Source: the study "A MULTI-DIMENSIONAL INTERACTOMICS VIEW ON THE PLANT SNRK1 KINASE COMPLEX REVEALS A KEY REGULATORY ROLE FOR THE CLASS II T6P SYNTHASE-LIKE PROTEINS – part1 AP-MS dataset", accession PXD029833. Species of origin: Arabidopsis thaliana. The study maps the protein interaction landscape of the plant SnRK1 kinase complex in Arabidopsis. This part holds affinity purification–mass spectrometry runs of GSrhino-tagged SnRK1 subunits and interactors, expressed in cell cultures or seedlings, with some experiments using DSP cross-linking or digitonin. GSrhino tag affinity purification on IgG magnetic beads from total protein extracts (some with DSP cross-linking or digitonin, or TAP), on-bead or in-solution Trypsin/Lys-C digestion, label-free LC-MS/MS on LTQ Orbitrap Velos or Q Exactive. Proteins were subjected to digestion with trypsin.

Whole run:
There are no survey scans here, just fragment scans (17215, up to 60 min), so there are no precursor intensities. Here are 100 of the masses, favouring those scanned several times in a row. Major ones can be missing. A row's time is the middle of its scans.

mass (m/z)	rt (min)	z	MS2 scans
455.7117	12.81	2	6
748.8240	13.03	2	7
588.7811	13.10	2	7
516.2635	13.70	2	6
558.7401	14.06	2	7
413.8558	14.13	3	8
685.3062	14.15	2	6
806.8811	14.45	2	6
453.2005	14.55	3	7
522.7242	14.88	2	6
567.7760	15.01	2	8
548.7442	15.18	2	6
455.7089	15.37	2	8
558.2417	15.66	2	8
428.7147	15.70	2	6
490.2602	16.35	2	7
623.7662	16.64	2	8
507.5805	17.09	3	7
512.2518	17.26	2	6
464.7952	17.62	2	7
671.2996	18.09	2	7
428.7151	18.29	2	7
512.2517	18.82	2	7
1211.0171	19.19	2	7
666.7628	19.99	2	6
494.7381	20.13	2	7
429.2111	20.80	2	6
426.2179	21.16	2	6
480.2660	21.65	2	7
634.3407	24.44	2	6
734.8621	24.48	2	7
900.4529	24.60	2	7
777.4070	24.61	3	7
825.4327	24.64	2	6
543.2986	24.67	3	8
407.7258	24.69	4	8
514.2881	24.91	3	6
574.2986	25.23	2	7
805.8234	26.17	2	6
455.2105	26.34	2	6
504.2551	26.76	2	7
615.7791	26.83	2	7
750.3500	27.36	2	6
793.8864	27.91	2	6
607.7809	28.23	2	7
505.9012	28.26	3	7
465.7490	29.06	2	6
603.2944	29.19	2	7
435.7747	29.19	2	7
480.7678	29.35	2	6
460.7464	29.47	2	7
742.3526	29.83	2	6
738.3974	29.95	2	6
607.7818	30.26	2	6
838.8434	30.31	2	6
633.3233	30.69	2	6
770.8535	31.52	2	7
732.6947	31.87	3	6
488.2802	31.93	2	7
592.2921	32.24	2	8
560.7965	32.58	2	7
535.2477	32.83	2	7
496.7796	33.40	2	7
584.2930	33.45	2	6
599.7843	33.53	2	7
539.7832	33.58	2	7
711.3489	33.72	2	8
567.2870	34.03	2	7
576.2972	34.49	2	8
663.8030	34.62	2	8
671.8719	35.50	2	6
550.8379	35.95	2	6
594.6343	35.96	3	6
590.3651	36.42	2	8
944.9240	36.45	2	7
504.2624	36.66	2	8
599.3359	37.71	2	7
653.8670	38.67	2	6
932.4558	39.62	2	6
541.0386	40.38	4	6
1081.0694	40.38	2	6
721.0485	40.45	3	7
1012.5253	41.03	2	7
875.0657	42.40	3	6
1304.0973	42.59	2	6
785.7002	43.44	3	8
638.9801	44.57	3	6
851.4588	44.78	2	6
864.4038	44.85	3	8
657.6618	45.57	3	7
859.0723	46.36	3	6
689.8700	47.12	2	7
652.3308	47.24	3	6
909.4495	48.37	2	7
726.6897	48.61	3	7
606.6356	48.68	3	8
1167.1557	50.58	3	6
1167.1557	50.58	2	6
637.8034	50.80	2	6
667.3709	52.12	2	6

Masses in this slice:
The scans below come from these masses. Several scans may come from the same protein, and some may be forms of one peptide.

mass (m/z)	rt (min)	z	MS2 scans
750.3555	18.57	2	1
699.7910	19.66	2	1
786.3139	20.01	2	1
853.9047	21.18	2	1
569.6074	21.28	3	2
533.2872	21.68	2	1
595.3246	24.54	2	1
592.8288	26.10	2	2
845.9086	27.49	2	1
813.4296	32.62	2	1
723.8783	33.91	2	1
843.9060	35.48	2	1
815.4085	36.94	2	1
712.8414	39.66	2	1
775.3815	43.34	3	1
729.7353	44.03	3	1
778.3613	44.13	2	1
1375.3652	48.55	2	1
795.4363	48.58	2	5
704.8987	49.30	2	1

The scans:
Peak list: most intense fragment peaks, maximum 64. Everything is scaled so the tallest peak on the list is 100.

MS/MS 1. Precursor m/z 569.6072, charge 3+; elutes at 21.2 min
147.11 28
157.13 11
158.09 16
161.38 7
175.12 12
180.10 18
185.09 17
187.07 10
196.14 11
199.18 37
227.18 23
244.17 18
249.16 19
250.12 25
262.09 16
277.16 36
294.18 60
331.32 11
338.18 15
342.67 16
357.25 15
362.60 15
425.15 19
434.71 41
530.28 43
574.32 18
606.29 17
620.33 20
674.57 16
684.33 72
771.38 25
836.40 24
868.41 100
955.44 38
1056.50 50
Candidate sequences:
1) ILM(+15.99)NYTSPSPHDSTK (confidence 99%)
Fragment annotation: [(147.11, "y1"), (684.33, "y6"), (342.67, "y6(2+)"), (771.38, "y7"), (868.41, "y8"), (434.71, "y8(2+)"), (955.44, "y9"), (1056.50, "y10"), (227.18, "b2"), (199.18, "a2"), (185.09, "int SP"), (262.09, "int M(+15.99)N"), (425.15, "int M(+15.99)NY")]

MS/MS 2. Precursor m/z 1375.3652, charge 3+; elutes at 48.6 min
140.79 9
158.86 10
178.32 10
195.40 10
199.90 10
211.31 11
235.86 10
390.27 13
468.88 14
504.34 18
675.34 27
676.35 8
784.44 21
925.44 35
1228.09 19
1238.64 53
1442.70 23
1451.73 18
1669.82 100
Candidate sequences:
1) VYGPHVGQAALFSDVQPFVQSALDGSNVSILSYGQTNAGK with an M+2 precursor (confidence 60%)
Fragment annotation: [(675.34, "y7"), (925.44, "y9"), (1238.64, "y12"), (1451.73, "y14"), (1442.70, "b14"), (1669.82, "b16")]

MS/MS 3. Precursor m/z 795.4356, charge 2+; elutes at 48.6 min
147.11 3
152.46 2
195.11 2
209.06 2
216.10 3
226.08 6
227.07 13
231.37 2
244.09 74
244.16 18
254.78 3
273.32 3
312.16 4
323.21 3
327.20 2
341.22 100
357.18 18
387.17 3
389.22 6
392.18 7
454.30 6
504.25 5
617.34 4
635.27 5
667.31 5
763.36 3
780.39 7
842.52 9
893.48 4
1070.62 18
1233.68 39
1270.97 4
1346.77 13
Candidate sequences:
1) DQIYDIFQLLPPK (confidence 99%)
Fragment annotation: [(147.11, "y1"), (244.16, "y2"), (341.22, "y3"), (454.30, "y4"), (842.52, "y7"), (1070.62, "y9"), (1233.68, "y10"), (617.34, "y10(2+)"), (1346.77, "y11"), (244.09, "b2"), (357.18, "b3"), (635.27, "b5"), (323.21, "y3-18"), (226.08, "b2-18"), (227.07, "b2-17"), (216.10, "a2"), (195.11, "int PP"), (389.22, "int IFQ"), (392.18, "int IYD")]

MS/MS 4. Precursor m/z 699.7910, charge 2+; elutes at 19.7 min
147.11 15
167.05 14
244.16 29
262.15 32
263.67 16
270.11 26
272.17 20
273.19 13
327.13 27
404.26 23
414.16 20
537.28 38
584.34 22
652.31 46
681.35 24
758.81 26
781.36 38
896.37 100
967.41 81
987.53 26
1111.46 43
Candidate sequences:
1) (+42.01)-ASSGSADEDFQSR (confidence 99%)
Fragment annotation: [(262.15, "y2"), (537.28, "y4"), (652.31, "y5"), (781.36, "y6"), (896.37, "y7"), (967.41, "y8"), (1111.46, "y10"), (270.11, "b3-18"), (327.13, "b4-18"), (414.16, "b5-18")]

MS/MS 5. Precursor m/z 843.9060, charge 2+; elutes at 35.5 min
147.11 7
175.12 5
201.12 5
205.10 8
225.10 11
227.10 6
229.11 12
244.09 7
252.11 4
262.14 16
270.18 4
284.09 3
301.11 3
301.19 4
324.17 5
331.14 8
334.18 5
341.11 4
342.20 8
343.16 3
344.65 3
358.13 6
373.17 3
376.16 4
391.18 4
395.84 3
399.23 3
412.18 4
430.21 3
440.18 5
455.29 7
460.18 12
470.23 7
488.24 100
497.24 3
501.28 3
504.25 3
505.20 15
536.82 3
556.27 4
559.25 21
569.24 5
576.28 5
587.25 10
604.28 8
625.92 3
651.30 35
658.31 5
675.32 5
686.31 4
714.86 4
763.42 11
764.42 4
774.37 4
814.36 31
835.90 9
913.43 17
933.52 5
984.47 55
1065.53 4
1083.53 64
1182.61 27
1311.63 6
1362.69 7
Candidate sequences:
1) FGGNEVVAVYYPEDK (confidence 99%)
Fragment annotation: [(147.11, "y1"), (262.14, "y2"), (391.18, "y3"), (488.24, "y4"), (651.30, "y5"), (814.36, "y6"), (913.43, "y7"), (984.47, "y8"), (1083.53, "y9"), (1182.61, "y10"), (1311.63, "y11"), (205.10, "b2"), (376.16, "b4"), (505.20, "b5"), (604.28, "b6"), (774.37, "b8"), (373.17, "y3-18"), (470.23, "y4-18"), (1065.53, "y9-18"), (587.25, "b6-17"), (686.31, "b7-17"), (576.28, "a6"), (227.10, "int PE"), (244.09, "int NE"), (270.18, "int VVA"), (301.11, "int GNE"), (334.18, "int AVY"), (343.16, "int NEV"), (358.13, "int GGNE"), (399.23, "int EVVA"), (497.24, "int AVYY")]

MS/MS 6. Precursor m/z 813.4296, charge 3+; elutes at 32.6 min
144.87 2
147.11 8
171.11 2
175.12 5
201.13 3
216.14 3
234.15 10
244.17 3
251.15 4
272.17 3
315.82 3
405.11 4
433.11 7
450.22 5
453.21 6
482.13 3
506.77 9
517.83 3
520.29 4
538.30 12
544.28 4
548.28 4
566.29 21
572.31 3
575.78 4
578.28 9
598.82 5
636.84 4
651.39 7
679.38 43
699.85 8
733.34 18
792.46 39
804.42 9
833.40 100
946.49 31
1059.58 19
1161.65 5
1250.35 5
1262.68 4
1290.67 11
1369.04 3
Candidate sequences: no confident match

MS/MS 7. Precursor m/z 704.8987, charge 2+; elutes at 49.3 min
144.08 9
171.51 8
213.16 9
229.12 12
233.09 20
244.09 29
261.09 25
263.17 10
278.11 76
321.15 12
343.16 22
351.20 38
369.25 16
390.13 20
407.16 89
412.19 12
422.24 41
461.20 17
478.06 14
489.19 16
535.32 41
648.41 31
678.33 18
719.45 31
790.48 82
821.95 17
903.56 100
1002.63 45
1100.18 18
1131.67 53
Candidate sequences:
1) YNEVLAAILAFGK (confidence 99%)
Fragment annotation: [(351.20, "y3"), (422.24, "y4"), (535.32, "y5"), (648.41, "y6"), (719.45, "y7"), (790.48, "y8"), (903.56, "y9"), (1002.63, "y10"), (1131.67, "y11"), (278.11, "b2"), (407.16, "b3"), (261.09, "b2-17"), (390.13, "b3-17"), (489.19, "b4-17"), (213.16, "int VL"), (229.12, "int EV"), (244.09, "int NE"), (343.16, "int NEV"), (369.25, "int LAAI")]

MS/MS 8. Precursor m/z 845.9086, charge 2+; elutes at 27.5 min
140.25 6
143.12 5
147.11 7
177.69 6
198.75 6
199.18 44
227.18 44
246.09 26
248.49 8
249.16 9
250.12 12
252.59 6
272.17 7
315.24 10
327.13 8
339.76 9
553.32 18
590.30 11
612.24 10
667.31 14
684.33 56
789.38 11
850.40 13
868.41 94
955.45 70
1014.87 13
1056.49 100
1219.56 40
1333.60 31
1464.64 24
Relative to scan 1, the neutral mass is about 16.00 Da lighter. Recurring here: scan 1's b2, y1, y6, y8, y9 and y10.
Candidate sequences:
1) ILMNYTSPSPHDSTK (confidence 99%)
Fragment annotation: [(147.11, "y1"), (684.33, "y6"), (868.41, "y8"), (955.45, "y9"), (1056.49, "y10"), (1219.56, "y11"), (1333.60, "y12"), (667.31, "y12(2+)"), (1464.64, "y13"), (789.38, "y14(2+)"), (227.18, "b2"), (850.40, "y8-18"), (199.18, "a2"), (246.09, "int MN")]

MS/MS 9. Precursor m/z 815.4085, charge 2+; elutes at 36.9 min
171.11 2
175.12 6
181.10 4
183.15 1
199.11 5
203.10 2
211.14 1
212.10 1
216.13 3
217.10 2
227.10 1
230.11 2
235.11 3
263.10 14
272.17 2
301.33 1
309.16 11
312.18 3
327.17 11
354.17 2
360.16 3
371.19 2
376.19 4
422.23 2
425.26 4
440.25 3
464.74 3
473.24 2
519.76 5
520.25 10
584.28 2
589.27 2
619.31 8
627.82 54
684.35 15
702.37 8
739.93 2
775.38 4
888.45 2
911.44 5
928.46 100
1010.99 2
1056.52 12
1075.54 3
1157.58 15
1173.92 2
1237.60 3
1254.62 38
Candidate sequences:
1) FDLPTQPENYLHR (confidence 99%)
Fragment annotation: [(175.12, "y1"), (312.18, "y2"), (425.26, "y3"), (702.37, "y5"), (928.46, "y7"), (464.74, "y7(2+)"), (1056.52, "y8"), (1157.58, "y9"), (1254.62, "y10"), (627.82, "y10(2+)"), (684.35, "y11(2+)"), (263.10, "b2"), (376.19, "b3"), (473.24, "b4"), (911.44, "y7-17"), (519.76, "y8-18(2+)"), (520.25, "y8-17(2+)"), (1237.60, "y10-17"), (619.31, "y10-17(2+)"), (235.11, "a2"), (171.11, "int PT-28"), (181.10, "int PT-18"), (183.15, "int LP-28"), (199.11, "int PT"), (211.14, "int LP"), (212.10, "int TQ-18"), (227.10, "int PE"), (230.11, "int TQ"), (440.25, "int LPTQ")]

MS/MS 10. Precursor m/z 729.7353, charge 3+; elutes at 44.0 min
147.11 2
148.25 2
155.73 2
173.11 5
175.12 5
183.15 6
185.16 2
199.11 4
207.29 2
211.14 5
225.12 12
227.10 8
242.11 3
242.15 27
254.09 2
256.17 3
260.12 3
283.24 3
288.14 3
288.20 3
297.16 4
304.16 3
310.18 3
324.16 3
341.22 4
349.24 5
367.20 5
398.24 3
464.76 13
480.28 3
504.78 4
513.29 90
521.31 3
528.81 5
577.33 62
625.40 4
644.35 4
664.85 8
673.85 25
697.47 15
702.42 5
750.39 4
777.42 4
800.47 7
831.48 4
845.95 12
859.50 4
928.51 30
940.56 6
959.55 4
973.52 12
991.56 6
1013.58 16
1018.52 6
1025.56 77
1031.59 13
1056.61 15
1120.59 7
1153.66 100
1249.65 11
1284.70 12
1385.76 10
Candidate sequences:
1) IQVGVFSATMPPEALEITRK (confidence 99%)
Fragment annotation: [(147.11, "y1"), (959.55, "y8"), (480.28, "y8(2+)"), (1056.61, "y9"), (528.81, "y9(2+)"), (1153.66, "y10"), (577.33, "y10(2+)"), (1284.70, "y11"), (1385.76, "y12"), (845.95, "y15(2+)"), (973.52, "y18(2+)"), (242.15, "b2"), (341.22, "b3"), (398.24, "b4"), (225.12, "b2-17"), (242.11, "int SAT-18"), (256.17, "int VGV"), (260.12, "int SAT"), (304.16, "int GVF"), (324.16, "int PPE")]

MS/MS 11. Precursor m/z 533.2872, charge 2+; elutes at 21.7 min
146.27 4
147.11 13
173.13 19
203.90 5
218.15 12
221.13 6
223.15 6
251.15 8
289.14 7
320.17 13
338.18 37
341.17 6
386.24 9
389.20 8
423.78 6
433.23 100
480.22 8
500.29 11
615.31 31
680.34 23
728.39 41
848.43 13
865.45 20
Candidate sequences:
1) SLHIDNPAAK (confidence 99%)
Fragment annotation: [(147.11, "y1"), (218.15, "y2"), (386.24, "y4"), (500.29, "y5"), (615.31, "y6"), (728.39, "y7"), (865.45, "y8"), (433.23, "y8(2+)"), (338.18, "b3"), (680.34, "b6"), (389.20, "b7(2+)"), (848.43, "b8"), (320.17, "b3-18"), (173.13, "a2"), (223.15, "int LH-28"), (251.15, "int LH")]

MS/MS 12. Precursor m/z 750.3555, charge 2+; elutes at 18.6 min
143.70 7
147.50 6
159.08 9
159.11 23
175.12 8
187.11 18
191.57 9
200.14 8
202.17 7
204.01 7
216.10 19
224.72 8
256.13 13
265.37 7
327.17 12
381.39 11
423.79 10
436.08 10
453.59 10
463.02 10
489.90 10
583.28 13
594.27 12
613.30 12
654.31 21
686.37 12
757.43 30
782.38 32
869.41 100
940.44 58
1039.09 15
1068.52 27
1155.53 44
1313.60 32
Candidate sequences:
1) SVSASQASGAATSGYR (confidence 99%)
Fragment annotation: [(175.12, "y1"), (583.28, "y5"), (654.31, "y6"), (782.38, "y8"), (869.41, "y9"), (940.44, "y10"), (1068.52, "y11"), (1155.53, "y12"), (1313.60, "y14"), (187.11, "b2"), (256.13, "b3-18"), (327.17, "b4-18"), (613.30, "b7-18"), (159.11, "a2"), (159.08, "int SA"), (216.10, "int SQ")]

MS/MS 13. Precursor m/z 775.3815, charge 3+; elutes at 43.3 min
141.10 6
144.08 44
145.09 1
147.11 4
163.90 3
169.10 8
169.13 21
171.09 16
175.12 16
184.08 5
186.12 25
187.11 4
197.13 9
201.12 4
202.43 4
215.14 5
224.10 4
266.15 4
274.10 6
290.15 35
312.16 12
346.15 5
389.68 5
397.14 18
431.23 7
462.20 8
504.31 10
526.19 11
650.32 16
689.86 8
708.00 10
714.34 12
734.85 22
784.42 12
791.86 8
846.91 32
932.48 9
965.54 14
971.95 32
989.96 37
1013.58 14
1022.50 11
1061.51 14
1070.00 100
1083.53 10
Candidate sequences: unidentified

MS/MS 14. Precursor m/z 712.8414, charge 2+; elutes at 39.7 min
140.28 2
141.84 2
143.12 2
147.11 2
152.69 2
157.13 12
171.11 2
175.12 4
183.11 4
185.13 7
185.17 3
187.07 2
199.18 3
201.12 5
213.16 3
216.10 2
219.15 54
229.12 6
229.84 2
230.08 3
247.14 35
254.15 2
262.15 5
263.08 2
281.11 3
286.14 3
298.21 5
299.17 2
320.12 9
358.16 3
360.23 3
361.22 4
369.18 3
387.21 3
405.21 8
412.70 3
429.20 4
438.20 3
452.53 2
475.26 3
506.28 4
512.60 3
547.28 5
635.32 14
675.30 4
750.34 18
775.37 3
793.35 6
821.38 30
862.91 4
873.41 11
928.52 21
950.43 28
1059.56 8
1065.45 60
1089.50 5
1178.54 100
Candidate sequences:
1) FVLDEADEMLSR (confidence 99%)
Fragment annotation: [(175.12, "y1"), (262.15, "y2"), (506.28, "y4"), (635.32, "y5"), (750.34, "y6"), (821.38, "y7"), (950.43, "y8"), (1065.45, "y9"), (1178.54, "y10"), (247.14, "b2"), (360.23, "b3"), (475.26, "b4"), (219.15, "a2"), (183.11, "int LS-18"), (185.17, "int VL-28"), (201.12, "int LS"), (213.16, "int VL"), (229.12, "int LD"), (358.16, "int LDE"), (429.20, "int LDEA")]

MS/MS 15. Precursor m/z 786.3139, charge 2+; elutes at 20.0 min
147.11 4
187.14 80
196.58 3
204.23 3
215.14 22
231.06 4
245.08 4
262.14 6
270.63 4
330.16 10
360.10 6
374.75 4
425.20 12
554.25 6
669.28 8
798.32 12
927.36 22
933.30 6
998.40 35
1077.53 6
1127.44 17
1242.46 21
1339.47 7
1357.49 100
Candidate sequences:
1) TLDDEAEEDEYDK (confidence 99%)
Fragment annotation: [(147.11, "y1"), (262.14, "y2"), (425.20, "y3"), (554.25, "y4"), (669.28, "y5"), (798.32, "y6"), (927.36, "y7"), (998.40, "y8"), (1127.44, "y9"), (1242.46, "y10"), (1357.49, "y11"), (215.14, "b2"), (330.16, "b3"), (1339.47, "y11-18"), (187.14, "a2"), (231.06, "int DD"), (245.08, "int DE")]

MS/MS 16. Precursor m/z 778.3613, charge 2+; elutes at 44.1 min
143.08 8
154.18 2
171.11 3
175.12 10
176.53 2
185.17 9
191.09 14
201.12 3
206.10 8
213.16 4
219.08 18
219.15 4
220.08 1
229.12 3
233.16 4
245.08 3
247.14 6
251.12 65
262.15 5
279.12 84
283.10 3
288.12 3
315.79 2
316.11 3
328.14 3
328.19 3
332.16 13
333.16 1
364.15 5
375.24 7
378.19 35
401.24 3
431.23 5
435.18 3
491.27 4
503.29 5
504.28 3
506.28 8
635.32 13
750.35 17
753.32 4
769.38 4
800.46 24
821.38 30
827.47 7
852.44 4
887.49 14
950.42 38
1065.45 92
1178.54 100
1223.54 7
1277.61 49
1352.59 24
Compared with scan 14, the neutral mass is about 131.04 Da heavier. Recurring here: that scan's y2, y4, y5, y6, y7, y8, y9 and y10. Shifted by that mass: scan 14's b2 to 378.19 (b3 here), b3 to 491.27 (b4 here).
Candidate sequences:
1) MFVLDEADEMLSR (confidence 99%)
Fragment annotation: [(175.12, "y1"), (262.15, "y2"), (375.24, "y3"), (506.28, "y4"), (635.32, "y5"), (750.35, "y6"), (821.38, "y7"), (950.42, "y8"), (1065.45, "y9"), (1178.54, "y10"), (1277.61, "y11"), (279.12, "b2"), (378.19, "b3"), (491.27, "b4"), (251.12, "a2"), (185.17, "int VL-28"), (201.12, "int LS"), (213.16, "int VL"), (219.15, "int FV-28"), (229.12, "int LD"), (245.08, "int DE"), (247.14, "int FV"), (316.11, "int DEA"), (328.19, "int VLD"), (332.16, "int MLS")]

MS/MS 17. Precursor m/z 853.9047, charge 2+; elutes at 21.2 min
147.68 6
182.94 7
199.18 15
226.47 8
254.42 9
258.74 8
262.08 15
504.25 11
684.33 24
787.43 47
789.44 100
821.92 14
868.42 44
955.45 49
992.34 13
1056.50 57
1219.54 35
The same neutral mass as scan 1, in a different charge state and at about the same time. Recurring here: that scan's y6, y8, y9 and y10.
Candidate sequences:
1) ILM(+15.99)NYTSPSPHDSTK (confidence 90%)
Fragment annotation: [(684.33, "y6"), (868.42, "y8"), (955.45, "y9"), (1056.50, "y10"), (1219.54, "y11"), (199.18, "a2"), (262.08, "int M(+15.99)N")]

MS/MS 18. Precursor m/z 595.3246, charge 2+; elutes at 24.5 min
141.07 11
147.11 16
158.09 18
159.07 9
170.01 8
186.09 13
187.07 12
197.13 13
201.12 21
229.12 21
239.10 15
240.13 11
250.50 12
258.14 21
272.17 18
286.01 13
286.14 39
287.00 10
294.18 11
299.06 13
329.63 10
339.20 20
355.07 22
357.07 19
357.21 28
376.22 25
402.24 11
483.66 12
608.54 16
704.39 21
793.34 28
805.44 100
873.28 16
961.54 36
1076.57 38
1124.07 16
Candidate sequences:
1) IDGVTSQLTQK (confidence 99%)
Fragment annotation: [(147.11, "y1"), (376.22, "y3"), (704.39, "y6"), (805.44, "y7"), (961.54, "y9"), (1076.57, "y10"), (229.12, "b2"), (286.14, "b3"), (201.12, "a2"), (258.14, "a3")]

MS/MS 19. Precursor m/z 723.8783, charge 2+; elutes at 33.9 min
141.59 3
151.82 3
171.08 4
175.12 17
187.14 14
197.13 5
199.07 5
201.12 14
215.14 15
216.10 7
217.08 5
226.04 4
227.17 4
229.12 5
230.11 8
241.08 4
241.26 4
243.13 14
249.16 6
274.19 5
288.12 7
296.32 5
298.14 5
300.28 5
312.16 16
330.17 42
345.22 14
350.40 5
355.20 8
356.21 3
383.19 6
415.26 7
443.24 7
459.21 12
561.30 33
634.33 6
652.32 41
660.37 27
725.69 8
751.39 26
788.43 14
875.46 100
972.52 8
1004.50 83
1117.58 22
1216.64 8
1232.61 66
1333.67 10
Candidate sequences:
1) ITDLESQVSEAVR (confidence 99%)
Fragment annotation: [(175.12, "y1"), (274.19, "y2"), (345.22, "y3"), (561.30, "y5"), (660.37, "y6"), (788.43, "y7"), (875.46, "y8"), (1004.50, "y9"), (1232.61, "y11"), (1333.67, "y12"), (215.14, "b2"), (330.17, "b3"), (197.13, "b2-18"), (312.16, "b3-18"), (187.14, "a2"), (199.07, "int TD-18"), (201.12, "int DL-28"), (216.10, "int SQ"), (217.08, "int TD"), (229.12, "int DL"), (243.13, "int LE"), (288.12, "int SEA"), (459.21, "int TDLE")]

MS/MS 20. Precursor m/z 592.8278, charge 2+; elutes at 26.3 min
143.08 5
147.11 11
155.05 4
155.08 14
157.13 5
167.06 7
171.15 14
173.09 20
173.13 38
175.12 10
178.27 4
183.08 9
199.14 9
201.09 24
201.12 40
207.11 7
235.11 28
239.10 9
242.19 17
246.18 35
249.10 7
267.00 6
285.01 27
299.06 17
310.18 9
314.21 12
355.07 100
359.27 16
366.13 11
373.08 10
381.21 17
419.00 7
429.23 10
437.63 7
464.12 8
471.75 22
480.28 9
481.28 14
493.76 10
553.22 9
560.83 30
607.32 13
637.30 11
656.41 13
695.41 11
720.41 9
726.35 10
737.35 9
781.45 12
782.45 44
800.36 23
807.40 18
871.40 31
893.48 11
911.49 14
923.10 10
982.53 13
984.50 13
Candidate sequences: no confident match

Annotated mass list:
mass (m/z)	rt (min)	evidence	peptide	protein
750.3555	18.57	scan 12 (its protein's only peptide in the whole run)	SVSASQASGAATSGYR	TON1B (rests on one peptide)
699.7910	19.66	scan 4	(+42.01)-ASSGSADEDFQSR	Uncharacterized protein At5g13310 (Q9LYU5)
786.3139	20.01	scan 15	TLDDEAEEDEYDK	Uncharacterized protein At5g13310 (Q9LYU5)
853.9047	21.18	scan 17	ILM(+15.99)NYTSPSPHDSTK	Uncharacterized protein (A0A178VWY9)
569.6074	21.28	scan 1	ILM(+15.99)NYTSPSPHDSTK	Uncharacterized protein (A0A178VWY9)
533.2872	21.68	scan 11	SLHIDNPAAK	CCT2
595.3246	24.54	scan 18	IDGVTSQLTQK	Conserved oligomeric Golgi complex subunit 1 (A0A178UBP5)
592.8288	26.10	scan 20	no label	-
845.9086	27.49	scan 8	ILMNYTSPSPHDSTK	Uncharacterized protein (A0A178VWY9)
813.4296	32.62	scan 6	no label	-
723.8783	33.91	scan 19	ITDLESQVSEAVR	KIN14A
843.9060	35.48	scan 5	FGGNEVVAVYYPEDK	U2AF65A
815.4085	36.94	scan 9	FDLPTQPENYLHR	EIF4A1 (or a close relative)
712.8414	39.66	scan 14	FVLDEADEMLSR	EIF4A1 (or a close relative)
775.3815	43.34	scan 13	no label	-
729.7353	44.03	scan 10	IQVGVFSATMPPEALEITRK	EIF4A1 (or a close relative)
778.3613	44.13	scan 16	MFVLDEADEMLSR	EIF4A1 (or a close relative)
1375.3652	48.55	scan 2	VYGPHVGQAALFSDVQPFVQSALDGSNVSILSYGQTNAGK with an M+2 precursor (uncertain)	KIN14A, if the peptide is right
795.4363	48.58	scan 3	DQIYDIFQLLPPK	EIF4A1 (or a close relative)
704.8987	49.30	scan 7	YNEVLAAILAFGK	At1g15480

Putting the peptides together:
- Scans 3, 9, 10, 14 and 16: 5 peptides of Eukaryotic initiation factor 4A-1 (EIF4A1, P41376). These scans cover residues 184-196, 200-232 and 353-365 of its 412 residues. Each could also come from a close relative.
- Scans 4 and 15: 2 peptides of Uncharacterized protein At5g13310 (T31B5_130, Q9LYU5). These scans cover residues 2-14 and 115-127 of its 370 residues.